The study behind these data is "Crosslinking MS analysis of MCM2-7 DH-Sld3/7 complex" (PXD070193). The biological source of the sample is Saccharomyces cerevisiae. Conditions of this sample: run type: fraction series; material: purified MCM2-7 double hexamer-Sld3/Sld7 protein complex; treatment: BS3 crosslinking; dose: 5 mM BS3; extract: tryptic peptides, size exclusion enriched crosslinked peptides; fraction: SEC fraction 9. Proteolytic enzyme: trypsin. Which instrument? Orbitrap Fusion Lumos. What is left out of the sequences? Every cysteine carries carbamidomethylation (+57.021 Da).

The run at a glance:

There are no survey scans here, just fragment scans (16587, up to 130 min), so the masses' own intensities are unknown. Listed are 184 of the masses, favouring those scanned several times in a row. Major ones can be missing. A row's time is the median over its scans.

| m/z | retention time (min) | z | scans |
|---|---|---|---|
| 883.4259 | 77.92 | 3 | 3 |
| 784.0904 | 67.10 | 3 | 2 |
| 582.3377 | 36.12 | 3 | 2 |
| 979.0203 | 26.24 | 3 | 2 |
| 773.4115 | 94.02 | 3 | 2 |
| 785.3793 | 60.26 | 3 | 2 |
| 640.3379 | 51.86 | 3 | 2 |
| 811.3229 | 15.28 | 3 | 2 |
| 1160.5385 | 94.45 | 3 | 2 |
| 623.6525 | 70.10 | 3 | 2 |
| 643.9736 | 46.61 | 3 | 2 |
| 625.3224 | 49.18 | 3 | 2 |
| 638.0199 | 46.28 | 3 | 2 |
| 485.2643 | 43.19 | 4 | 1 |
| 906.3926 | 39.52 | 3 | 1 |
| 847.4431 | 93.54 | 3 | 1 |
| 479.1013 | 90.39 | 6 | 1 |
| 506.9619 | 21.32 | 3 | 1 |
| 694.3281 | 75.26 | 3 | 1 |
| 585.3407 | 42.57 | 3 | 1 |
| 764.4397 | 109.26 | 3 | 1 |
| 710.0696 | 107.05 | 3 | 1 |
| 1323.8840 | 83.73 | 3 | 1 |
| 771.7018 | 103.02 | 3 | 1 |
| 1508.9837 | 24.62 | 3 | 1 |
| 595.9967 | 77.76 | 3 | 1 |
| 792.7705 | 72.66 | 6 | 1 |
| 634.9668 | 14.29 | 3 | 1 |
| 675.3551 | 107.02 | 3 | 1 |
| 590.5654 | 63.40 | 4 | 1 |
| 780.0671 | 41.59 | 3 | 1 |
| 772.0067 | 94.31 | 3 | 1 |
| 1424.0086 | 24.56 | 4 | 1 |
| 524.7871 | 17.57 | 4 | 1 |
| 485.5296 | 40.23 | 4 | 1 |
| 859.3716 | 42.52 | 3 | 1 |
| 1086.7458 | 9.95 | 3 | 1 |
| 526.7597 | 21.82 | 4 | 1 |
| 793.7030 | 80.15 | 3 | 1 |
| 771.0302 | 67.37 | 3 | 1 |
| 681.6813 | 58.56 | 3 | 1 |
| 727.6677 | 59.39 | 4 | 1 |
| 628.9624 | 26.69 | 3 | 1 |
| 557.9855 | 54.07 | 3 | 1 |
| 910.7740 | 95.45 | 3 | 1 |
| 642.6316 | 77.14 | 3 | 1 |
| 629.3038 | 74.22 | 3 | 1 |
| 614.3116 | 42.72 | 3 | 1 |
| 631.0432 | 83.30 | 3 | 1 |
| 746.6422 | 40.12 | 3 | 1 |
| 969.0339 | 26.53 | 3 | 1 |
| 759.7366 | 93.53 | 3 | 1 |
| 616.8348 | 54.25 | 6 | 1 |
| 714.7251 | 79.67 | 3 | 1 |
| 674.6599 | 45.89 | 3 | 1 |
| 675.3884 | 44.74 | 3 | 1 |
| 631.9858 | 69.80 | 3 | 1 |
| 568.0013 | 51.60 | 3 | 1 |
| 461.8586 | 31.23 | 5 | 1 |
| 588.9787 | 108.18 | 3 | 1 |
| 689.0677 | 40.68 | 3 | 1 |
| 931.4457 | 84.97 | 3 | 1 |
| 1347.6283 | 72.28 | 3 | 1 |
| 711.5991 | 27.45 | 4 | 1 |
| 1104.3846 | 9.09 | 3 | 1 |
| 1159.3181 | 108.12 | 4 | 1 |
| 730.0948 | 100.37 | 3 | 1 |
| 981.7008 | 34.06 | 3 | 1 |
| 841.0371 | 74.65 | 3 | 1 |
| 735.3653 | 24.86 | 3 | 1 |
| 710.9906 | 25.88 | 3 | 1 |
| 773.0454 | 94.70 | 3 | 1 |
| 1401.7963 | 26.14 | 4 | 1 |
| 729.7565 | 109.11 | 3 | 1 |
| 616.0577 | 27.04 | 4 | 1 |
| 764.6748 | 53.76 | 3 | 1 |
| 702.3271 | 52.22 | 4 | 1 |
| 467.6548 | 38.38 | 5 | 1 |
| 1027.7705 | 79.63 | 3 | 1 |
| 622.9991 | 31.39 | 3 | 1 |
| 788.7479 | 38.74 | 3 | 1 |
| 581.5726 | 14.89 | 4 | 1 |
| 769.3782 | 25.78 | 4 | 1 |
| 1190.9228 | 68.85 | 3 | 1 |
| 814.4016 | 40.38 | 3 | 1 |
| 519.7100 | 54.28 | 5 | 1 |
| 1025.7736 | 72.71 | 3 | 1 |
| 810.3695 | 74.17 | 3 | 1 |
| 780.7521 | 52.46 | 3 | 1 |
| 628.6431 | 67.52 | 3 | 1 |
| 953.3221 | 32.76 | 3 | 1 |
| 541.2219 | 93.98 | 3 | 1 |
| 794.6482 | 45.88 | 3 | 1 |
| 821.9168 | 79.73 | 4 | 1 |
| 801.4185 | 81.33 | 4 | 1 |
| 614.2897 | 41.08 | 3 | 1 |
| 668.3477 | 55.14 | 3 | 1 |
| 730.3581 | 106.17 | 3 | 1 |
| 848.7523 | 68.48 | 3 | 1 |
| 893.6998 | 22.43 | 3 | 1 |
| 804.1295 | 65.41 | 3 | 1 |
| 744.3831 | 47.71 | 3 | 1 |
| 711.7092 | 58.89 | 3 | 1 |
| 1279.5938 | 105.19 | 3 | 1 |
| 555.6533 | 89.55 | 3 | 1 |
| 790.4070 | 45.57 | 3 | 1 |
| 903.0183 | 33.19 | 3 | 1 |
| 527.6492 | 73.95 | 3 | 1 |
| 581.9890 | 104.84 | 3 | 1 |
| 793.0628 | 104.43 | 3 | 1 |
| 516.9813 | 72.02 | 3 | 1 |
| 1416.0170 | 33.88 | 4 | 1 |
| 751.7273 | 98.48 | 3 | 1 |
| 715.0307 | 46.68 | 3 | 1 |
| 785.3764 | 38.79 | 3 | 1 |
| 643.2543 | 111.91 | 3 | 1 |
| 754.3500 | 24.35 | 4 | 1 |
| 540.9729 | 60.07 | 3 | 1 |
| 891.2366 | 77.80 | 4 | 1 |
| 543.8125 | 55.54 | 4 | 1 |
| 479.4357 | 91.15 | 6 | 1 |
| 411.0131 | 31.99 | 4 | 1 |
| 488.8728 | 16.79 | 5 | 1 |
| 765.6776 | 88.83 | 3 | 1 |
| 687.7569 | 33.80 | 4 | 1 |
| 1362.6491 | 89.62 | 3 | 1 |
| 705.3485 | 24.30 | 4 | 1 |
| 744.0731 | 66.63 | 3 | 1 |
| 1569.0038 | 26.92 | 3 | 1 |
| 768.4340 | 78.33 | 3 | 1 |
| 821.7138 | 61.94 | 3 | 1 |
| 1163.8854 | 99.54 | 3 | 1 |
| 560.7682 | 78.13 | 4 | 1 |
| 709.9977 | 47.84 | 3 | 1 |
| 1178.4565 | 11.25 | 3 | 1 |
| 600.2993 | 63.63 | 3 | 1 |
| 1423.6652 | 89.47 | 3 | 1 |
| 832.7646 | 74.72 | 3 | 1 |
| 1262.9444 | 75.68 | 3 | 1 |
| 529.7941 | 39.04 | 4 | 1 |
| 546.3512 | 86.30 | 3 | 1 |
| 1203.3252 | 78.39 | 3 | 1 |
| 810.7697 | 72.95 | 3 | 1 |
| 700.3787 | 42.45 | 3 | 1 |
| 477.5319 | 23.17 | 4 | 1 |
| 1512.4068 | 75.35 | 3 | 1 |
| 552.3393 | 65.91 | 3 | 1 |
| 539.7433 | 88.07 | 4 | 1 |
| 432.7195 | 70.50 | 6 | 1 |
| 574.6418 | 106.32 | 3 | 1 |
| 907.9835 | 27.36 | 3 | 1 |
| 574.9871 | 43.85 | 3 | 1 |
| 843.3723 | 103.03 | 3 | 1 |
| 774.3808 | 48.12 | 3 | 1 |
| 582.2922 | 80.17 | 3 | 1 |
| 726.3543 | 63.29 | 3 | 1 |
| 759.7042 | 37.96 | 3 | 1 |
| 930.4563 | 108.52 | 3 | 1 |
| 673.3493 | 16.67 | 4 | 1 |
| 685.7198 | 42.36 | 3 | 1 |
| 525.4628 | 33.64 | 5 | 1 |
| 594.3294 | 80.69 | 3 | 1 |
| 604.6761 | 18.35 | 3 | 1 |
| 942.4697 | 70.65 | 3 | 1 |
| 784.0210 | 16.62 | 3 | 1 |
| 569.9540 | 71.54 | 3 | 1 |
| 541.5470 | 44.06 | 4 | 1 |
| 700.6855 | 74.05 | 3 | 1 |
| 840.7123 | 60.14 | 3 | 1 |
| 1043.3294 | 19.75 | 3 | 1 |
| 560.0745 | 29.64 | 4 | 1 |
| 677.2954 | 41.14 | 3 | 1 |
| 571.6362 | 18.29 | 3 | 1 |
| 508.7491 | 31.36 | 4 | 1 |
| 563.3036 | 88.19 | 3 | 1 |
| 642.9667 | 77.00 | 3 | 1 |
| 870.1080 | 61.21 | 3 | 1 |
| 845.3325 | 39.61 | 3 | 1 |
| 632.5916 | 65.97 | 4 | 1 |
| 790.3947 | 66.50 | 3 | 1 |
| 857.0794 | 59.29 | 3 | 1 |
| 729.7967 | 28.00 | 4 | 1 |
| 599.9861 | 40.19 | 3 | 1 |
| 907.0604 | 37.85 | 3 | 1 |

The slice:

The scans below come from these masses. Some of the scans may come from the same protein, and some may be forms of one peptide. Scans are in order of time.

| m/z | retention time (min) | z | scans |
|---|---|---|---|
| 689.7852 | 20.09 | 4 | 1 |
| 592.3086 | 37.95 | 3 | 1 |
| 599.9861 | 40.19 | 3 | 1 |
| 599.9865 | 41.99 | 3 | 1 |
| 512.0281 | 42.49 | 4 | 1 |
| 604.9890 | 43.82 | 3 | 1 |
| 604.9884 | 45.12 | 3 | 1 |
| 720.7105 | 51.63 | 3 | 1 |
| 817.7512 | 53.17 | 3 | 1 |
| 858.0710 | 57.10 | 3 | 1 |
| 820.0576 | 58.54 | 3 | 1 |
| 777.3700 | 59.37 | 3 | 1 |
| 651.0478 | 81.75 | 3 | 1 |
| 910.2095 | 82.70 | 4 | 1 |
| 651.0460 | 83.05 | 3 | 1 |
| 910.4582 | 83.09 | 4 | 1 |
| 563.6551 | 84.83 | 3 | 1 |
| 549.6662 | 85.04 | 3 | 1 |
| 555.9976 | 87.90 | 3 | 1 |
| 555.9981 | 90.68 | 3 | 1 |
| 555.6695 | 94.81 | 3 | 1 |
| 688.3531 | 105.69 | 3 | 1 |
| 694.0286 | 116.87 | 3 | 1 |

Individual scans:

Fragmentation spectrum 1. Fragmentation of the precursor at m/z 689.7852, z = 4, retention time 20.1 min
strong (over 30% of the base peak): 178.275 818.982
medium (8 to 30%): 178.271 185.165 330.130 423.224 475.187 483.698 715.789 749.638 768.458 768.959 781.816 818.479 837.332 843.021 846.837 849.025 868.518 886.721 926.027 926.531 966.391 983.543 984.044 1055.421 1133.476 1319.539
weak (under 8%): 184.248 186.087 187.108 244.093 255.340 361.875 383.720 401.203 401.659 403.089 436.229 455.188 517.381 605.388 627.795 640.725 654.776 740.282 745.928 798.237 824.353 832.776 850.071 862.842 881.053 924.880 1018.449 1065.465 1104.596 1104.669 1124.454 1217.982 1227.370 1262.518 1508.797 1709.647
Peak assignments: 423.224 y3 +FEK; 1018.449 y8; 1133.476 y9 +D; 1262.518 y10 +E; 1319.539 y11 +G; 781.816 y13++ +NE; 455.188 b9++; 966.391 b10 +G; 483.698 b10++; 1065.465 b11 +V; 654.776 b13++ +EN; 715.789 y12-H2O++; 837.332 y14-H2O++
Possible sequences:
#1 PEEHSNSGAGVENEGEDDEDHVFEK, fairly confident
Source protein: DNA replication licensing factor MCM3 (MCM3, P24279)

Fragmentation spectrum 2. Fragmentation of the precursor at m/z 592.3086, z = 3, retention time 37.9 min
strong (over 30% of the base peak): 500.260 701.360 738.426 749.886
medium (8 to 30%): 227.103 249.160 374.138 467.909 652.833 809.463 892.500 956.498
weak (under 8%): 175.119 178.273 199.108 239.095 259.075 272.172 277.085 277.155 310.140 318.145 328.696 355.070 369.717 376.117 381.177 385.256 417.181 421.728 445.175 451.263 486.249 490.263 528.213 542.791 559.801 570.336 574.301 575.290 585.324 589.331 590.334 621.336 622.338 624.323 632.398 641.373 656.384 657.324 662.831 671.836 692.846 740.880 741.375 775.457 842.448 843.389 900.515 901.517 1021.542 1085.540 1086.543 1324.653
Peak assignments: 175.119 y1 +R; 656.384 y5; 328.696 y5++; 842.448 y7 +GE; 421.728 y7++; 486.249 y8++ +E; 542.791 y9++ +L; 624.323 y10++ +Y; 652.833 y11++ +G; 701.360 y12++ +P; 467.909 y12+++; 749.886 y13++ +P; 500.260 y13+++; 277.155 b2 +YL; 692.846 y12-NH3++; 740.880 y13-H2O++; 741.375 y13-NH3++; 249.160 a2; 318.145 internal PGY; 657.324 internal PPGYLE
Possible sequences:
#1 YLPPGYLEGEPVRER, confident
Source protein: DNA replication licensing factor MCM3 (MCM3, P24279)

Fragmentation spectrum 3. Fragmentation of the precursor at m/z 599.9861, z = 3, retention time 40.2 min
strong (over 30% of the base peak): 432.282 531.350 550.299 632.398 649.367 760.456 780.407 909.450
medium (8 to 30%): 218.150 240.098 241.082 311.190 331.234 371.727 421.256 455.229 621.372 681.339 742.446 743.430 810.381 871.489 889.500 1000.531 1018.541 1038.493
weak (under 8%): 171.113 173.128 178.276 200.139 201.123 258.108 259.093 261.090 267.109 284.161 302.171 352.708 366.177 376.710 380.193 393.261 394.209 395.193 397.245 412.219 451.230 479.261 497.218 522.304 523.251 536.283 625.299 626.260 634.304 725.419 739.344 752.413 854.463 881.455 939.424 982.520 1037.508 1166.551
Peak assignments: 218.150 y2 +AK; 331.234 y3 +I; 432.282 y4 +T; 531.350 y5 +V; 632.398 y6 +T; 760.456 y7 +Q; 889.500 y8 +Q[Deamidated]; 1018.541 y9 +E; 171.113 b2 +VA; 421.256 b4 +IH; 550.299 b5 +E; 649.367 b6 +V; 780.407 b7 +M; 909.450 b8 +E; 455.229 b8++; 1038.493 b9 +Q[Deamidated]; 1166.551 b10 +Q; 634.304 b11++ +T; 200.139 y2-H2O; 201.123 y2-NH3; 742.446 y7-H2O; 743.430 y7-NH3; 371.727 y7-H2O++; 871.489 y8-H2O; 1000.531 y9-H2O; 625.299 b11-H2O++; 393.261 a4; 522.304 a5; 621.372 a6; 752.413 a7; 881.455 a8; 241.082 internal EQ[Deamidated]-H2O; 258.108 internal Q[Deamidated]Q; 259.093 internal EQ[Deamidated]; 261.090 internal ME; 267.109 internal HE; 284.161 internal TVT-H2O; 302.171 internal TVT; 366.177 internal HEV; 380.193 internal IHE; 451.230 internal AIHE; 479.261 internal IHEV; 497.218 internal HEVM
Possible sequences:
#1 VAIHEVMEQ[Deamidated]QTVTIAK, confident
Source protein: DNA replication licensing factor MCM3 (MCM3, P24279)

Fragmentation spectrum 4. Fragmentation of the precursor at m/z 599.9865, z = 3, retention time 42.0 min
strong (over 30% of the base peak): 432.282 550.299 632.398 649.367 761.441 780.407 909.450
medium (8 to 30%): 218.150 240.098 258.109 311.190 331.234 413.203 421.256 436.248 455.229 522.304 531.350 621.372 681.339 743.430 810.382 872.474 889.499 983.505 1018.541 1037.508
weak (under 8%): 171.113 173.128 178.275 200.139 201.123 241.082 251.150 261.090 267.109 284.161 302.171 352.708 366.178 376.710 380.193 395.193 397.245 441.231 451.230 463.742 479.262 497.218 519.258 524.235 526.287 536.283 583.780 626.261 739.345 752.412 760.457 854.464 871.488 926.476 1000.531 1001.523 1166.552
Same precursor as scan 3, but 2 min later. A modification may sit on another residue here, which would move the fragments between the two sites. The peaks in common include that scan's b10, y2, y3, y4, y5, y6, y8 and y9.
Peak assignments: 218.150 y2 +AK; 331.234 y3 +I; 432.282 y4 +T; 531.350 y5 +V; 632.398 y6 +T; 761.441 y7 +Q[Deamidated]; 889.499 y8 +Q; 1018.541 y9 +E; 171.113 b2 +VA; 421.256 b4 +IH; 550.299 b5 +E; 649.367 b6 +V; 780.407 b7 +M; 909.450 b8 +E; 455.229 b8++; 1037.508 b9 +Q; 519.258 b9++; 1166.552 b10 +Q[Deamidated]; 583.780 b10++; 200.139 y2-H2O; 201.123 y2-NH3; 743.430 y7-H2O; 871.488 y8-H2O; 872.474 y8-NH3; 436.248 y8-H2O++; 1000.531 y9-H2O; 1001.523 y9-NH3; 522.304 a5; 621.372 a6; 752.412 a7; 240.098 internal EQ-H2O; 251.150 internal IH; 258.109 internal EQ; 261.090 internal ME; 267.109 internal HE; 284.161 internal TVT-H2O; 302.171 internal TVT; 366.178 internal HEV; 380.193 internal IHE; 451.230 internal AIHE; 479.262 internal IHEV; 497.218 internal HEVM
Possible sequences:
#1 VAIHEVMEQQ[Deamidated]TVTIAK, confident
Source protein: DNA replication licensing factor MCM3 (MCM3, P24279)

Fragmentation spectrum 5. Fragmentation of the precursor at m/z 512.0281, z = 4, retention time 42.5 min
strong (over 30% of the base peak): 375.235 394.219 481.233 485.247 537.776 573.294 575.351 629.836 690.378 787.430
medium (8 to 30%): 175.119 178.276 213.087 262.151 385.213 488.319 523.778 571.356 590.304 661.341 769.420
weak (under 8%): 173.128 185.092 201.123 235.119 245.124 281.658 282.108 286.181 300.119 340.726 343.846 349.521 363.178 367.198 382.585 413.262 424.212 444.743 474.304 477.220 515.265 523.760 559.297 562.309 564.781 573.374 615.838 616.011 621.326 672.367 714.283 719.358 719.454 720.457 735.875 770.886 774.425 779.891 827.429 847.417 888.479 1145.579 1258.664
Peak assignments: 175.119 y1 +R; 262.151 y2 +S; 375.235 y3 +L; 488.319 y4 +L; 575.351 y5 +S; 690.378 y6 +D; 787.430 y7 +P; 394.219 y7++; 559.297 y15+++; 485.247 b4; 719.358 b6 +PH; 847.417 b7 +Q; 424.212 b7++; 481.233 b8++ +N; 537.776 b9++ +I; 1145.579 b10 +A; 573.294 b10++; 1258.664 b11 +L; 629.836 b11++; 735.875 b13++ +PD; 245.124 y2-NH3; 672.367 y6-H2O; 769.420 y7-H2O; 385.213 y7-H2O++; 564.781 b10-NH3++; 621.326 b11-NH3++; 173.128 internal SL-CO; 185.092 internal DP-CO; 201.123 internal SL; 213.087 internal DP; 235.119 internal PH; 282.108 internal PDS-H2O; 300.119 internal PDS; 363.178 internal PHQ; 477.220 internal PHQN; 590.304 internal PHQNI; 661.341 internal PHQNIA
Possible sequences:
#1 VNRDPHQNIALPDSLLSR, confident
Source protein: DNA replication licensing factor MCM3 (MCM3, P24279)

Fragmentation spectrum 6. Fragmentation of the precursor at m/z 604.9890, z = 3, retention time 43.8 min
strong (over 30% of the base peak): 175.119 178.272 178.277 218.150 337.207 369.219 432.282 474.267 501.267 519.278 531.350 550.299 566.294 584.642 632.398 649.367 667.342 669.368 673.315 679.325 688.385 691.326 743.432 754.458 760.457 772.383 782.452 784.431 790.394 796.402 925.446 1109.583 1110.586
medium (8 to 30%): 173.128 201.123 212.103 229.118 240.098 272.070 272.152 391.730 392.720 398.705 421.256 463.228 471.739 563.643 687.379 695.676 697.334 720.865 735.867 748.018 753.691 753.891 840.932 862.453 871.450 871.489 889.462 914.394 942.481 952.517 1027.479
Peak assignments: -
Possible sequences: no peptide assigned

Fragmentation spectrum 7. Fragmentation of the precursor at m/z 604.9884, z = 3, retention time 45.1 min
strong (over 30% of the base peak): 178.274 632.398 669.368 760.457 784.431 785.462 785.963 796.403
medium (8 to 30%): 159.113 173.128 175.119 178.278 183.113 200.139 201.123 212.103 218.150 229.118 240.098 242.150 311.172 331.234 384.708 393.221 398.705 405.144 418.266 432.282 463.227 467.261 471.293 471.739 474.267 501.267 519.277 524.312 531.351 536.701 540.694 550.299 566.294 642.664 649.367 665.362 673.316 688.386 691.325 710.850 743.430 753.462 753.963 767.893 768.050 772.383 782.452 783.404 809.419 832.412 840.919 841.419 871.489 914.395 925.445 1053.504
Peak assignments: 218.150 y2 +AK; 331.234 y3 +I; 418.266 y4 +S; 531.351 y5 +I; 632.398 y6 +T; 760.457 y7 +Q; 566.294 b5; 665.362 b6 +V; 796.403 b7 +M; 398.705 b7++; 925.445 b8 +E; 463.227 b8++; 1053.504 b9 +Q; 200.139 y2-H2O; 201.123 y2-NH3; 743.430 y7-NH3; 871.489 y8-NH3; 159.113 a2
Possible sequences:
#1 SVLHEVMEQQTISIAK, tentative
#2 VAIHEVM[Oxidation]EQQTVTIAK, doubtful
Source protein: DNA replication licensing factor MCM4 (MCM4, P30665), if the peptide is right

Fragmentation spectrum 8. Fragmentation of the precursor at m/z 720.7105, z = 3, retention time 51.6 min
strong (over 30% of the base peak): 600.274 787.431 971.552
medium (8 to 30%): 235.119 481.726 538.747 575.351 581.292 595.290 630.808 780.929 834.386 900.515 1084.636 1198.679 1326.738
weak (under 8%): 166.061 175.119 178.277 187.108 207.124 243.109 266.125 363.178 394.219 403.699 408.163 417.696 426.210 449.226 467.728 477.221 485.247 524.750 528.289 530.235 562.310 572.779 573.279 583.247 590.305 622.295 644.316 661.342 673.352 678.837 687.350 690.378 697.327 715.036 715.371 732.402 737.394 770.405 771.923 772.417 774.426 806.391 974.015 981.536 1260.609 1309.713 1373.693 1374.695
Against scan 5, this peptide measures about 115.03 Da heavier. Shared peaks include scan 5's y1, y5, y6, y7 and y7++. Moved by the same mass, divided by the ion's charge: scan 5's b4 to 600.274 (b5 here), b6 to 834.386 (b7 here), b7++ to 481.726 (b8++ here), b8++ to 538.747 (b9++ here), b9++ to 595.290 (b10++ here).
Peak assignments: 175.119 y1 +R; 575.351 y5; 690.378 y6 +D; 787.431 y7 +P; 394.219 y7++; 900.515 y8 +L; 971.552 y9 +A; 1084.636 y10 +I; 1198.679 y11 +N; 1326.738 y12 +Q; 732.402 y13++ +H; 780.929 y14++ +P; 485.247 b4; 600.274 b5 +D; 697.327 b6 +P; 834.386 b7 +H; 417.696 b7++; 481.726 b8++ +Q; 538.747 b9++ +N; 595.290 b10++ +I; 1260.609 b11 +A; 630.808 b11++; 1373.693 b12 +L; 687.350 b12++; 673.352 y6-NH3; 770.405 y7-NH3; 1309.713 y12-NH3; 771.923 y14-H2O++; 772.417 y14-NH3++; 583.247 b5-NH3; 530.235 b9-NH3++; 622.295 b11-NH3++; 678.837 b12-NH3++; 187.108 a2; 806.391 a7; 715.036 parent-NH3+++; 207.124 internal PH-CO; 235.119 internal PH; 243.109 internal QN; 266.125 internal HQ; 363.178 internal PHQ; 477.221 internal PHQN; 590.305 internal PHQNI; 661.342 internal PHQNIA; 715.371 parent-NH3+++ 13C; 1374.695 b12 13C
Possible sequences:
#1 DVNRDPHQNIALPDSLLSR, confident
Source protein: DNA replication licensing factor MCM3 (MCM3, P24279)

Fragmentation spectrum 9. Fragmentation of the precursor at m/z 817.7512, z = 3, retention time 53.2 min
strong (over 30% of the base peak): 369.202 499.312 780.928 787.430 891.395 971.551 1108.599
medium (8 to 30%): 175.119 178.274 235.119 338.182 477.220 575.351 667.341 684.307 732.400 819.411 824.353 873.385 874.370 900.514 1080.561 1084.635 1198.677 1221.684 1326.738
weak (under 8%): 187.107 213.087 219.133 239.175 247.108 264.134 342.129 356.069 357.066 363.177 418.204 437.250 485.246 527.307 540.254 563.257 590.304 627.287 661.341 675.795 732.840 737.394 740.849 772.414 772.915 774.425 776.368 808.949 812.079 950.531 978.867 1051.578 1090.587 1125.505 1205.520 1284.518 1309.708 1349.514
Compared with scan 8, the neutral mass is about 291.12 Da heavier. The peaks in common include that scan's y7, y8, y9, y10, y11, y12, y13++ and y14++. Moved by the same mass, divided by the ion's charge: scan 8's b4 to 776.368 (b6 here), b5 to 891.395 (b7 here), b7 to 1125.505 (b9 here), b7++ to 563.257 (b9++ here), b8++ to 627.287 (b10++ here).
Peak assignments: 175.119 y1 +R; 575.351 y5; 787.430 y7 +PD; 900.514 y8 +L; 971.551 y9 +A; 1084.635 y10 +I; 1198.677 y11 +N; 1326.738 y12 +Q; 732.400 y13++ +H; 780.928 y14++ +P; 1080.561 y19++; 776.368 b6; 891.395 b7 +D; 1125.505 b9 +PH; 563.257 b9++; 627.287 b10++ +Q; 684.307 b11++ +N; 740.849 b12++ +I; 1309.708 y12-NH3; 772.414 y14-NH3++; 873.385 b7-H2O; 874.370 b7-NH3; 675.795 b11-NH3++; 264.134 a2; 812.079 parent-NH3+++; 213.087 internal DP; 235.119 internal PH; 363.177 internal PHQ; 477.220 internal PHQN; 485.246 internal DVNR; 590.304 internal PHQNI; 661.341 internal PHQNIA; 772.915 y14-NH3++ 13C
Possible sequences:
#1 QYDVNRDPHQNIALPDSLLSR, confident
Source protein: DNA replication licensing factor MCM3 (MCM3, P24279)

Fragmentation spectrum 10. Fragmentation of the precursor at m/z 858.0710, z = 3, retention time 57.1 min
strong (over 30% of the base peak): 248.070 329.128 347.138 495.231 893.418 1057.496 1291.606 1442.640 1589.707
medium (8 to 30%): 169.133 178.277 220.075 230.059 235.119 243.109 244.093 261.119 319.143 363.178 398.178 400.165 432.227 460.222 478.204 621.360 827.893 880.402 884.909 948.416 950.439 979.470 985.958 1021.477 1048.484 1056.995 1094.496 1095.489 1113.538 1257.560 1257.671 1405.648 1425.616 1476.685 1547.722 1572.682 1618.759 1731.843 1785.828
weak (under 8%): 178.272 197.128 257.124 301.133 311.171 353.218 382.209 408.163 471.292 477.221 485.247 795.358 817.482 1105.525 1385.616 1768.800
Peak assignments: 261.119 y2 +QN; 398.178 y3 +H; 495.231 y4 +P; 880.402 y7 +NRD; 979.470 y8 +V; 1094.496 y9 +D; 1257.560 y10 +Y; 1385.616 y11 +Q; 1442.640 y12 +G; 1589.707 y13 +F; 795.358 y13++; 1785.828 y15 +PV; 893.418 y15++; 950.439 y16++ +N; 985.958 y17++ +A; 1021.477 y18++ +A; 1056.995 y19++ +A; 1113.538 y20++ +I; 248.070 b2 +CS; 347.138 b3 +V; 460.222 b4 +I; 243.109 y2-H2O; 244.093 y2-NH3; 477.221 y4-H2O; 478.204 y4-NH3; 1425.616 y12-NH3; 1572.682 y13-NH3; 1768.800 y15-NH3; 884.909 y15-NH3++; 1048.484 y19-NH3++; 230.059 b2-H2O; 329.128 b3-H2O; 220.075 a2; 319.143 a3; 432.227 a4; 169.133 internal PV-CO; 197.128 internal PV; 235.119 internal PH; 257.124 internal AAN; 311.171 internal NPV; 363.178 internal PHQ; 382.209 internal ANPV; 485.247 internal DVNR; 1057.496 y19++ 13C
Possible sequences:
#1 CSVIAAANPVFGQYDVNRDPHQN, confident
Source protein: DNA replication licensing factor MCM3 (MCM3, P24279)

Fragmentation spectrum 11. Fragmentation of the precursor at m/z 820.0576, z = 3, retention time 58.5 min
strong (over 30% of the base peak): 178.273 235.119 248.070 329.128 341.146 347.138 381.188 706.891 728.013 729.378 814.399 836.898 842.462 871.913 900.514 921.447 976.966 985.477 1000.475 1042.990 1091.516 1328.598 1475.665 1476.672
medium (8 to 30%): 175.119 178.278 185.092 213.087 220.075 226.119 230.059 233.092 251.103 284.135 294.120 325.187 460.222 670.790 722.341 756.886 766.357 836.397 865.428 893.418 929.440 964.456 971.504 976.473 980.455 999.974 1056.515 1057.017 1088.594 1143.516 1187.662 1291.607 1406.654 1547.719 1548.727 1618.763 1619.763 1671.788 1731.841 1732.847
Against scan 10, the neutral mass is about 114.04 Da lighter. Recurring here: that scan's b2, b3 and b4. Shifted by that mass: scan 10's y3 to 284.135 (y2 here), y4 to 381.188 (y3 here), y7 to 766.357 (y6 here), y8 to 865.428 (y7 here), y9 to 980.455 (y8 here).
Peak assignments: 284.135 y2 +HQ; 381.188 y3 +P; 766.357 y6 +NRD; 865.428 y7 +V; 980.455 y8 +D; 1143.516 y9 +Y; 1328.598 y11 +GQ; 1475.665 y12 +F; 1671.788 y14 +PV; 836.397 y14++; 893.418 y15++ +N; 964.456 y17++ +AA; 999.974 y18++ +A; 1056.515 y19++ +I; 248.070 b2 +CS; 347.138 b3 +V; 460.222 b4 +I; 230.059 b2-H2O; 329.128 b3-H2O; 220.075 a2; 836.898 y14++ 13C; 1000.475 y18++ 13C; 1057.017 y19++ 13C; 1476.672 y12 13C
Possible sequences:
#1 CSVIAAANPVFGQYDVNRDPHQ, confident
Source protein: DNA replication licensing factor MCM3 (MCM3, P24279)

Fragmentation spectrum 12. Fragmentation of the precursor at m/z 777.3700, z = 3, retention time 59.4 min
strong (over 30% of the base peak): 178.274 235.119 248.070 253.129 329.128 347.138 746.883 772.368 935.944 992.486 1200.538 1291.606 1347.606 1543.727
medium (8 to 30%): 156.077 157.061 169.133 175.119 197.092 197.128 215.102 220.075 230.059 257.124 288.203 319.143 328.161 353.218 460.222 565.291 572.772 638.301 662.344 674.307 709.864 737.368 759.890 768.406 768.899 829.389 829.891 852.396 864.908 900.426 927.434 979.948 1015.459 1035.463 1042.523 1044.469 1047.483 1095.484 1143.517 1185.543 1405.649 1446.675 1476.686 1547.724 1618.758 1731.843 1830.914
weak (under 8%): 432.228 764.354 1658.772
Compared with scan 11, the neutral mass is about 128.06 Da lighter. The peaks in common include scan 11's b2, b3 and b4. Moved by the same mass: scan 11's y2 to 156.077 (y1 here), y3 to 253.129 (y2 here), y6 to 638.301 (y5 here), y7 to 737.368 (y6 here), y8 to 852.396 (y7 here).
Peak assignments: 156.077 y1 +H; 253.129 y2 +P; 638.301 y5 +NRD; 737.368 y6 +V; 852.396 y7 +D; 1015.459 y8 +Y; 1143.517 y9 +Q; 1200.538 y10 +G; 1347.606 y11 +F; 674.307 y11++; 1446.675 y12 +V; 1543.727 y13 +P; 772.368 y13++; 829.389 y14++ +N; 864.908 y15++ +A; 900.426 y16++ +A; 935.944 y17++ +A; 992.486 y18++ +I; 248.070 b2 +CS; 347.138 b3 +V; 460.222 b4 +I; 235.119 y2-H2O; 927.434 y17-NH3++; 230.059 b2-H2O; 329.128 b3-H2O; 220.075 a2; 319.143 a3; 432.228 a4; 169.133 internal PV-CO; 197.128 internal PV; 215.102 internal DV; 257.124 internal AAN; 328.161 internal AAAN; 829.891 y14++ 13C
Possible sequences:
#1 CSVIAAANPVFGQYDVNRDPH, confident
Source protein: DNA replication licensing factor MCM3 (MCM3, P24279)

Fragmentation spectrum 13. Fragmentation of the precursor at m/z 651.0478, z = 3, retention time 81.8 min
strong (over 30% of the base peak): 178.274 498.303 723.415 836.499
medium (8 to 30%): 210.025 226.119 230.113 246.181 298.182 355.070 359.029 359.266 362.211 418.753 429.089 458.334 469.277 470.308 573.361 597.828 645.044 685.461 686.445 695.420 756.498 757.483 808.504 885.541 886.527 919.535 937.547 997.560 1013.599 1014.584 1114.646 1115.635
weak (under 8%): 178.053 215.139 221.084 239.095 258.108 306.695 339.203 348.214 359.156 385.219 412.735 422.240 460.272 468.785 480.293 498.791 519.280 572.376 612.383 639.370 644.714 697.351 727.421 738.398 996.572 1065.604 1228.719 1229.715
Peak assignments: 246.181 y2 +VK; 359.266 y3 +I; 458.334 y4 +V; 573.361 y5 +N[Deamidated]; 686.445 y6 +I; 757.483 y7 +A; 886.527 y8 +E; 1014.584 y9 +Q; 1115.635 y10 +T; 1228.719 y11 +L; 727.421 y13++ +PQ; 385.219 b3 +ERV; 498.303 b4 +I; 298.182 b5++ +P; 723.415 b6 +Q; 362.211 b6++; 836.499 b7 +L; 418.753 b7++; 937.547 b8 +T; 469.277 b8++; 1065.604 b9 +Q; 597.828 b10++ +E; 996.572 y9-H2O; 997.560 y9-NH3; 498.791 y9-H2O++; 480.293 b4-H2O; 919.535 b8-H2O; 460.272 b8-H2O++; 738.398 b13-H2O++; 470.308 a4; 695.420 a6; 808.504 a7; 645.044 parent-H2O+++; 215.139 internal LT; 226.119 internal PQ; 230.113 internal TQ; 258.108 internal QE; 339.203 internal IPQ; 359.156 internal TQE; 697.351 internal PQLTQE; 1229.715 y11 13C
Possible sequences:
#1 ERVIPQLTQEAIN[Deamidated]VIVK, confident
Source protein: DNA replication licensing factor MCM3 (MCM3, P24279)

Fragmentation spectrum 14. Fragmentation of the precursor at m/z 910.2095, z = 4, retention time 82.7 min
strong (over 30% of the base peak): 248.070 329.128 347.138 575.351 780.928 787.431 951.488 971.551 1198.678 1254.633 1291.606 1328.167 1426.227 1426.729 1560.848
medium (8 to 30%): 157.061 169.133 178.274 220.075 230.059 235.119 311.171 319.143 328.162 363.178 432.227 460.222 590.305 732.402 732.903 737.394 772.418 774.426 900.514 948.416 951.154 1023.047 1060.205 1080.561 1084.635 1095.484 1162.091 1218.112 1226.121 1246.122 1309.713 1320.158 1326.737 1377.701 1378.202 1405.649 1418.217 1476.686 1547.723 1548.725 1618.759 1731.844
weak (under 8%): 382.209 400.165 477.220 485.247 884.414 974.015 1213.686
Compared with scan 10, this peptide measures about 1065.62 Da heavier. Shared peaks include scan 10's b2, b3 and b4. Shifted by that mass, divided by the ion's charge: scan 10's y2 to 1326.737 (y12 here), y4 to 1560.848 (y14 here), y13++ to 1328.167 (y23++ here).
Peak assignments: 575.351 y5; 787.431 y7 +PD; 900.514 y8 +L; 971.551 y9 +A; 1084.635 y10 +I; 1198.678 y11 +N; 1326.737 y12 +Q; 732.402 y13++ +H; 1560.848 y14 +P; 780.928 y14++; 1023.047 y18++; 1080.561 y19++ +D; 1162.091 y20++ +Y; 1226.121 y21++ +Q; 1254.633 y22++ +G; 1328.167 y23++ +F; 1377.701 y24++ +V; 1060.205 y29+++; 248.070 b2 +CS; 347.138 b3 +V; 460.222 b4 +I; 1309.713 y12-NH3; 772.418 y14-NH3++; 1246.122 y22-NH3++; 230.059 b2-H2O; 329.128 b3-H2O; 220.075 a2; 319.143 a3; 432.227 a4; 235.119 internal PH; 311.171 internal NPV; 328.162 internal AAAN; 363.178 internal PHQ; 382.209 internal ANPV; 477.220 internal PHQN; 485.247 internal DVNR; 590.305 internal PHQNI; 732.903 y13++ 13C; 1378.202 y24++ 13C
Possible sequences:
#1 CSVIAAANPVFGQYDVNRDPHQNIALPDSLLSR, confident
Source protein: DNA replication licensing factor MCM3 (MCM3, P24279)

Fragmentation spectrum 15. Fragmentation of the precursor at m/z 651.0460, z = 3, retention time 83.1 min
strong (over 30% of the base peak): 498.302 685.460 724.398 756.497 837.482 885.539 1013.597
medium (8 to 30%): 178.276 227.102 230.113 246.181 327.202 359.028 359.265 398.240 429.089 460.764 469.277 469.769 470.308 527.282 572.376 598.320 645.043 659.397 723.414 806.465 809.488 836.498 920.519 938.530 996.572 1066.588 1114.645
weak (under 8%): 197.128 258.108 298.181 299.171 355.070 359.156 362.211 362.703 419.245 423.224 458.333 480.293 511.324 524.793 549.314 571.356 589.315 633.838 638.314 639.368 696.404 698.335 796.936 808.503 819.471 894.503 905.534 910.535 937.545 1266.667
The same precursor as scan 13. A modification may sit on another residue here, which would move the fragments between the two sites. Shared peaks include that scan's b4, b5++, y2, y3 and y4.
Peak assignments: 246.181 y2 +VK; 359.265 y3 +I; 458.333 y4 +V; 572.376 y5 +N; 685.460 y6 +I; 756.497 y7 +A; 885.539 y8 +E; 1013.597 y9 +Q; 1114.645 y10 +T; 498.302 b4; 298.181 b5++ +P; 724.398 b6 +Q[Deamidated]; 362.703 b6++; 837.482 b7 +L; 419.245 b7++; 938.530 b8 +T; 469.769 b8++; 1066.588 b9 +Q; 598.320 b10++ +E; 1266.667 b11 +A; 633.838 b11++; 796.936 b14++ +INV; 996.572 y9-NH3; 549.314 y10-NH3++; 480.293 b4-H2O; 819.471 b7-H2O; 920.519 b8-H2O; 460.764 b8-H2O++; 524.793 b9-H2O++; 589.315 b10-H2O++; 894.503 b16-NH3++; 470.308 a4; 696.404 a6; 809.488 a7; 910.535 a8; 645.043 parent-H2O+++; 227.102 internal PQ[Deamidated]; 230.113 internal TQ; 258.108 internal QE; 299.171 internal AIN; 327.202 internal INV; 359.156 internal TQE; 398.240 internal AINV; 698.335 internal PQ[Deamidated]LTQE
Possible sequences:
#1 ERVIPQ[Deamidated]LTQEAINVIVK, confident
Source protein: DNA replication licensing factor MCM3 (MCM3, P24279)

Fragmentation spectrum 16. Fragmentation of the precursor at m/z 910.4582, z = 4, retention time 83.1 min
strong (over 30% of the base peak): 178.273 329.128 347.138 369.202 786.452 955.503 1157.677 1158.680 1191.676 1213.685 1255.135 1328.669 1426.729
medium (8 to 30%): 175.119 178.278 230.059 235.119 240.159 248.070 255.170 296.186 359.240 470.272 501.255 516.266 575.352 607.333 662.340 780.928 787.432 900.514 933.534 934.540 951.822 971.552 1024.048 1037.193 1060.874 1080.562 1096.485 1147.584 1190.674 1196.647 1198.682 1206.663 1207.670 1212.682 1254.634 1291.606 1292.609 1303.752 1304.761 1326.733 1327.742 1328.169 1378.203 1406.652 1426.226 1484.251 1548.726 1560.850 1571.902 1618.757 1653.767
Peak assignments: 175.119 y1 +R; 575.352 y5; 787.432 y7 +PD; 900.514 y8 +L; 971.552 y9 +A; 1198.682 y11 +NI; 1326.733 y12 +Q; 1560.850 y14 +PH; 780.928 y14++; 1080.562 y19++; 1254.634 y22++ +GQY; 1328.169 y23++ +F; 248.070 b2 +CS; 347.138 b3 +V; 230.059 b2-H2O; 329.128 b3-H2O; 1255.135 y22++ 13C; 1327.742 y12 13C; 1328.669 y23++ 13C
Possible sequences:
#1 CSVIAAANPVFGQYDVNRDPHQNIALPDSLLSR selected as M+1, leaning
#2 CSVIAAAN[Deamidated]PVFGQYDVNRDPHQNIALPDSLLSR, doubtful
#3 CSVIAAANPVFGQ[Deamidated]YDVNRDPHQNIALPDSLLSR, doubtful
Source protein: DNA replication licensing factor MCM3 (MCM3, P24279)

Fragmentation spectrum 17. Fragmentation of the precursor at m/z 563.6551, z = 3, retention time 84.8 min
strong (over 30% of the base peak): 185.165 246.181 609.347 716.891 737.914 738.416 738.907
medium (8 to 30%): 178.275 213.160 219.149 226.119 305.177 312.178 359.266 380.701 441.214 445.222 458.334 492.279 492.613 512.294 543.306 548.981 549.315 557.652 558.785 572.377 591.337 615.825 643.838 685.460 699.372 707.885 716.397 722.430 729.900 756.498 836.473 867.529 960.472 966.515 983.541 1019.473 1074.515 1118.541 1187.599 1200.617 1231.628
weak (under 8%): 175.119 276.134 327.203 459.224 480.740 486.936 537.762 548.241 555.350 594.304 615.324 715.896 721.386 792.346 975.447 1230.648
Relative to scan 15, this peptide measures about 262.17 Da lighter. Shared peaks include scan 15's y2, y3, y4, y5, y6 and y7.
Peak assignments: 246.181 y2 +VK; 359.266 y3 +I; 458.334 y4 +V; 572.377 y5 +N; 685.460 y6 +I; 756.498 y7 +A; 738.907 y13++; 213.160 b2 +VI; 1231.628 b11; 555.350 y5-NH3; 729.900 y13-H2O++; 185.165 a2; 557.652 parent-H2O+++; 327.203 internal INV
Possible sequences:
#1 VIPQLTQEAINVIVK with an aluminium ion in place of three protons (+23.958 Da); the site is not settled, fairly confident
Source protein: DNA replication licensing factor MCM3 (MCM3, P24279)

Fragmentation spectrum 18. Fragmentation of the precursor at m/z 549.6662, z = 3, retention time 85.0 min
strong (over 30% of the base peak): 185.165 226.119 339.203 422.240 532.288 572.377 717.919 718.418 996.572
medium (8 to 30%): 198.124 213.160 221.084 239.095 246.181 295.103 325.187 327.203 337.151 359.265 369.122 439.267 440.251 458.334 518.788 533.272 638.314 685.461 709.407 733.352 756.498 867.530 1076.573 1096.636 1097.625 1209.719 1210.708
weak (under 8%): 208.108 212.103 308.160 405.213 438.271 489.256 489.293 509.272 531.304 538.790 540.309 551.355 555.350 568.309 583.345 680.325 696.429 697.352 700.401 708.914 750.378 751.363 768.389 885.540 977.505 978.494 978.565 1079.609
Compared with scan 17, the neutral mass is about 41.97 Da lighter. Recurring here: that scan's b2, y2, y3, y4, y5, y6 and y7. Moved by the same mass, divided by the ion's charge: scan 17's y13++ to 717.919.
Peak assignments: 246.181 y2 +VK; 359.265 y3 +I; 458.334 y4 +V; 572.377 y5 +N; 685.461 y6 +I; 756.498 y7 +A; 885.540 y8 +E; 1096.636 y10 +T[Dehydrated]Q; 1209.719 y11 +L; 717.919 y13++ +PQ; 213.160 b2 +VI; 438.271 b4 +PQ; 551.355 b5 +L; 555.350 y5-NH3; 867.530 y8-H2O; 996.572 y9-NH3; 1079.609 y10-NH3; 540.309 y10-NH3++; 708.914 y13-H2O++; 709.407 y13-NH3++; 185.165 a2; 198.124 internal PQ-CO; 212.103 internal T[Dehydrated]Q; 226.119 internal PQ; 325.187 internal QLT[Dehydrated]; 327.203 internal INV; 339.203 internal IPQ; 422.240 internal PQLT[Dehydrated]; 718.418 y13++ 13C
Possible sequences:
#1 VIPQLT[Dehydrated]QEAINVIVK, fairly confident
Source protein: DNA replication licensing factor MCM3 (MCM3, P24279)

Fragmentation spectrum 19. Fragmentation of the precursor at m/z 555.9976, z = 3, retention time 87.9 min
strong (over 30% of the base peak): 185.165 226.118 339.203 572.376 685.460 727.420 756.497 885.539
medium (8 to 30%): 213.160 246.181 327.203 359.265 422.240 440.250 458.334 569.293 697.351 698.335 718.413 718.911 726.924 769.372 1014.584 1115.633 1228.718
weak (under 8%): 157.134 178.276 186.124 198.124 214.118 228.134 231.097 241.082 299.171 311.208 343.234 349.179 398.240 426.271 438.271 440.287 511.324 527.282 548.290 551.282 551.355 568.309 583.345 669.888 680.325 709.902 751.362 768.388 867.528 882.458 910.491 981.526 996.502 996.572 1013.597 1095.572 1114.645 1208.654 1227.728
Compared with scan 15, the neutral mass is about 285.15 Da lighter. The peaks in common include that scan's y2, y3, y4, y5, y6, y7 and y8. Shifted by that mass: scan 15's b4 to 213.160 (b2 here), b11 to 981.526 (b9 here).
Peak assignments: 246.181 y2 +VK; 359.265 y3 +I; 458.334 y4 +V; 572.376 y5 +N; 685.460 y6 +I; 343.234 y6++; 756.497 y7 +A; 885.539 y8 +E; 1014.584 y9 +Q[Deamidated]; 1115.633 y10 +T; 1228.718 y11 +L; 727.420 y13++ +PQ; 213.160 b2 +VI; 438.271 b4 +PQ; 551.355 b5 +L; 910.491 b8 +TQ[Deamidated]E; 981.526 b9 +A; 1208.654 b11 +IN; 867.528 y8-H2O; 996.572 y9-H2O; 669.888 y12-H2O++; 718.413 y13-H2O++; 185.165 a2; 186.124 internal NV-CO; 198.124 internal PQ-CO; 214.118 internal NV; 226.118 internal PQ; 228.134 internal IN; 231.097 internal TQ[Deamidated]; 299.171 internal AIN; 327.203 internal INV; 339.203 internal IPQ; 398.240 internal AINV; 426.271 internal NVIV; 440.250 internal PQLT; 440.287 internal INVI; 569.293 internal PQLTQ[Deamidated]; 698.335 internal PQLTQ[Deamidated]E; 718.911 y13-H2O++ 13C
Possible sequences:
#1 VIPQLTQ[Deamidated]EAINVIVK, confident
Source protein: DNA replication licensing factor MCM3 (MCM3, P24279)

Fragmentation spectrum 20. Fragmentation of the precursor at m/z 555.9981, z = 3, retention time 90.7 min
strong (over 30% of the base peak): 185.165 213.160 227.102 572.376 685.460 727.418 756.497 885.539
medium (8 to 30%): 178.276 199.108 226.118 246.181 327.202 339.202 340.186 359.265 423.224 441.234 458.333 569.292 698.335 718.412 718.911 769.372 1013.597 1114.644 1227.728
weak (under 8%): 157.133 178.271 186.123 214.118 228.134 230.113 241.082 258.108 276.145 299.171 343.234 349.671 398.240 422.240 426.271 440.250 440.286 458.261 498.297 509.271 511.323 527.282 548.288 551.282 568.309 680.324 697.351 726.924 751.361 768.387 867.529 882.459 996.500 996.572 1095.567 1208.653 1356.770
The same precursor as scan 19, but 3 min later. A modification may sit on another residue here, which would move the fragments between the two sites. Recurring here: scan 19's y3, y4, y5, y6, y6++, y7, y8 and y13++.
Peak assignments: 246.181 y2 +VK; 359.265 y3 +I; 458.333 y4 +V; 572.376 y5 +N; 685.460 y6 +I; 343.234 y6++; 756.497 y7 +A; 885.539 y8 +E; 1013.597 y9 +Q; 1114.644 y10 +T; 1227.728 y11 +L; 1356.770 y12 +Q[Deamidated]; 727.418 y13++ +P; 213.160 b2 +VI; 1208.653 b11; 867.529 y8-H2O; 996.572 y9-NH3; 498.297 y9-H2O++; 718.412 y13-H2O++; 185.165 a2; 186.123 internal NV-CO; 199.108 internal PQ[Deamidated]-CO; 214.118 internal NV; 227.102 internal PQ[Deamidated]; 228.134 internal IN; 230.113 internal TQ; 258.108 internal QE; 299.171 internal AIN; 327.202 internal INV; 340.186 internal IPQ[Deamidated]; 398.240 internal AINV; 426.271 internal NVIV; 440.286 internal INVI; 441.234 internal PQ[Deamidated]LT; 569.292 internal PQ[Deamidated]LTQ; 698.335 internal PQ[Deamidated]LTQE; 718.911 y13-H2O++ 13C
Possible sequences:
#1 VIPQ[Deamidated]LTQEAINVIVK, confident
Source protein: DNA replication licensing factor MCM3 (MCM3, P24279)

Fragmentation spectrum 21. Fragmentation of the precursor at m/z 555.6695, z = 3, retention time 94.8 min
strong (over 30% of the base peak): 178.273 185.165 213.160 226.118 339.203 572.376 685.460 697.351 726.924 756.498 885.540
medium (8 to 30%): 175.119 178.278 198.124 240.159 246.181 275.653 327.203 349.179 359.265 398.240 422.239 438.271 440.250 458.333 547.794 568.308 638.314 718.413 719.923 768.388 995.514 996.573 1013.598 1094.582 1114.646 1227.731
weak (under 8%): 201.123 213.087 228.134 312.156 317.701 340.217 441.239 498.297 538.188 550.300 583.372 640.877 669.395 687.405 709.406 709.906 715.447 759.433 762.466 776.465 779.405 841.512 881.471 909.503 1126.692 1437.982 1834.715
Compared with scan 19, this peptide measures about 0.98 Da lighter. Recurring here: scan 19's b4, y2, y3, y4, y5, y6, y7 and y8. Moved by the same mass, divided by the ion's charge: scan 19's b8 to 909.503, y9 to 1013.598, y10 to 1114.646, y11 to 1227.731, y13++ to 726.924.
Peak assignments: 246.181 y2 +VK; 359.265 y3 +I; 458.333 y4 +V; 572.376 y5 +N; 685.460 y6 +I; 756.498 y7 +A; 885.540 y8 +E; 1013.598 y9 +Q; 1114.646 y10 +T; 1227.731 y11 +L; 726.924 y13++ +PQ; 213.160 b2 +VI; 438.271 b4 +PQ; 909.503 b8; 996.573 y9-NH3; 498.297 y9-H2O++; 669.395 y12-H2O++; 718.413 y13-NH3++; 185.165 a2; 198.124 internal PQ-CO; 226.118 internal PQ; 228.134 internal IN; 327.203 internal INV; 339.203 internal IPQ; 398.240 internal AINV; 440.250 internal PQLT; 568.308 internal PQLTQ; 697.351 internal PQLTQE
Possible sequences:
#1 VIPQLTQEAINVIVK, confident
Source protein: DNA replication licensing factor MCM3 (MCM3, P24279)

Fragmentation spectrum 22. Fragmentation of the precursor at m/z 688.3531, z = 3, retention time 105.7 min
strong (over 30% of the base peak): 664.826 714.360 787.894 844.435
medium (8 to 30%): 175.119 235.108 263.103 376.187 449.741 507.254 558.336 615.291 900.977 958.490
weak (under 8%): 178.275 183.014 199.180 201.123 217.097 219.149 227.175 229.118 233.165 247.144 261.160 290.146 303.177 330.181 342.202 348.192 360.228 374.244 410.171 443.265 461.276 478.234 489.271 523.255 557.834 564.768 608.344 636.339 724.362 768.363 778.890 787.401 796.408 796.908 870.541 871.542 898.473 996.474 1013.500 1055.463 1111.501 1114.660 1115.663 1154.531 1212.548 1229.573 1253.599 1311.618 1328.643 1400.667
Peak assignments: 175.119 y1 +R; 290.146 y2 +D; 898.473 y7; 449.741 y7++; 1013.500 y8 +D; 507.254 y8++; 564.768 y9++ +D; 1229.573 y10 +T; 615.291 y10++; 1328.643 y11 +V; 664.826 y11++; 714.360 y12++ +V; 787.894 y13++ +F; 844.435 y14++ +L; 900.977 y15++ +L; 958.490 y16++ +D; 263.103 b2 +FD; 376.187 b3 +L; 489.271 b4 +L; 636.339 b5 +F; 768.363 y6-NH3; 996.474 y8-NH3; 1111.501 y9-NH3; 1212.548 y10-NH3; 1311.618 y11-NH3; 778.890 y13-H2O++; 235.108 a2; 348.192 a3; 461.276 a4; 608.344 a5; 199.180 internal LL-CO; 201.123 internal VT; 219.149 internal FV-CO; 227.175 internal LL; 229.118 internal DL; 233.165 internal LF-CO; 247.144 internal FV; 261.160 internal LF; 342.202 internal DLL; 360.228 internal LFV; 374.244 internal LLF
Possible sequences:
#1 FDLLFVVTDDIN[Ammonia-loss]EIRDR, leaning
Source protein: DNA replication licensing factor MCM3 (MCM3, P24279), if the peptide is right

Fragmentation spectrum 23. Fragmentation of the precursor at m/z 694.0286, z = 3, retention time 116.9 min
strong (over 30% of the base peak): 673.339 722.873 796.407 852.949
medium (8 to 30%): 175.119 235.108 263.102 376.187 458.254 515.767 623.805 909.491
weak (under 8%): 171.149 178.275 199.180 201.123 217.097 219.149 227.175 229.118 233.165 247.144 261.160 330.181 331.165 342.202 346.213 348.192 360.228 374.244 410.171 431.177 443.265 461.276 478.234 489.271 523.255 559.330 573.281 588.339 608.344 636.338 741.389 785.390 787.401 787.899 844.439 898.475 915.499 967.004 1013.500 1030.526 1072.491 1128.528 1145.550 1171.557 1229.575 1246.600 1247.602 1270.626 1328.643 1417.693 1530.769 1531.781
Peak assignments: 175.119 y1 +R; 559.330 y4 +IRD; 915.499 y7 +INE; 458.254 y7++; 1030.526 y8 +D; 515.767 y8++; 1145.550 y9 +D; 573.281 y9++; 1246.600 y10 +T; 623.805 y10++; 673.339 y11++ +V; 722.873 y12++ +V; 796.407 y13++ +F; 852.949 y14++ +L; 909.491 y15++ +L; 967.004 y16++ +D; 263.102 b2 +FD; 376.187 b3 +L; 489.271 b4 +L; 636.338 b5 +F; 785.390 y6-NH3; 898.475 y7-NH3; 1013.500 y8-NH3; 1128.528 y9-NH3; 1229.575 y10-NH3; 1328.643 y11-NH3; 787.401 y13-H2O++; 787.899 y13-NH3++; 844.439 y14-NH3++; 235.108 a2; 348.192 a3; 461.276 a4; 608.344 a5; 199.180 internal LL-CO; 201.123 internal VT; 219.149 internal FV-CO; 227.175 internal LL; 229.118 internal DL; 233.165 internal LF-CO; 247.144 internal FV; 261.160 internal LF; 342.202 internal DLL; 346.213 internal FVV; 360.228 internal LFV; 374.244 internal LLF; 431.177 internal VTDD; 1247.602 y10 13C
Possible sequences:
#1 FDLLFVVTDDINEIRDR, confident
Source protein: DNA replication licensing factor MCM3 (MCM3, P24279)

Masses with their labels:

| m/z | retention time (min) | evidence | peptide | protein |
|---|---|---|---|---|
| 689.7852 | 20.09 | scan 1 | PEEHSNSGAGVENEGEDDEDHVFEK | MCM3 |
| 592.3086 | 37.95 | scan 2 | YLPPGYLEGEPVRER | MCM3 |
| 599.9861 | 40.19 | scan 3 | VAIHEVMEQ[Deamidated]QTVTIAK | MCM3 |
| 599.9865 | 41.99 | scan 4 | VAIHEVMEQQ[Deamidated]TVTIAK | MCM3 |
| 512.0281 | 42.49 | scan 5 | VNRDPHQNIALPDSLLSR | MCM3 |
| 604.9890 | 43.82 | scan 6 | not assigned | - |
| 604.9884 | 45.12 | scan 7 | SVLHEVMEQQTISIAK (uncertain) | MCM4, if the peptide is right |
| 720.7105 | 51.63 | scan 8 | DVNRDPHQNIALPDSLLSR | MCM3 |
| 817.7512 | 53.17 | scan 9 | QYDVNRDPHQNIALPDSLLSR | MCM3 |
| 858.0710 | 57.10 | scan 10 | CSVIAAANPVFGQYDVNRDPHQN | MCM3 |
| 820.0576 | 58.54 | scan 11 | CSVIAAANPVFGQYDVNRDPHQ | MCM3 |
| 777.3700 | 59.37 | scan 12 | CSVIAAANPVFGQYDVNRDPH | MCM3 |
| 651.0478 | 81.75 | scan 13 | ERVIPQLTQEAIN[Deamidated]VIVK | MCM3 |
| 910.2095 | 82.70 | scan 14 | CSVIAAANPVFGQYDVNRDPHQNIALPDSLLSR | MCM3 |
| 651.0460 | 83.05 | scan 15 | ERVIPQ[Deamidated]LTQEAINVIVK | MCM3 |
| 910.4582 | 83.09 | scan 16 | CSVIAAANPVFGQYDVNRDPHQNIALPDSLLSR selected as M+1 (modification uncertain) | MCM3 |
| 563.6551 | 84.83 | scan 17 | VIPQLTQEAINVIVK + an aluminium ion in place of three protons (+23.958 Da) (site open) | MCM3 |
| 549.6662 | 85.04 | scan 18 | VIPQLT[Dehydrated]QEAINVIVK | MCM3 |
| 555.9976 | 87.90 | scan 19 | VIPQLTQ[Deamidated]EAINVIVK | MCM3 |
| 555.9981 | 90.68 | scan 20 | VIPQ[Deamidated]LTQEAINVIVK | MCM3 |
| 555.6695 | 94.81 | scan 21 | VIPQLTQEAINVIVK | MCM3 |
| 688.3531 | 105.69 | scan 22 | FDLLFVVTDDIN[Ammonia-loss]EIRDR (uncertain) | MCM3, if the peptide is right |
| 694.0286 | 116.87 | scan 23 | FDLLFVVTDDINEIRDR | MCM3 |

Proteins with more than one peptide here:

- Scans 1, 2, 3, 4, 5, 8, 9, 10, 11, 12, 13, 14, 15, 16, 17, 18, 19, 20, 21 and 23: 13 peptides of DNA replication licensing factor MCM3 (MCM3, P24279). These scans cover residues 484-499, 510-559, 571-585, 600-624 and 665-681 of its 971 residues. Scan 22 may belong here too.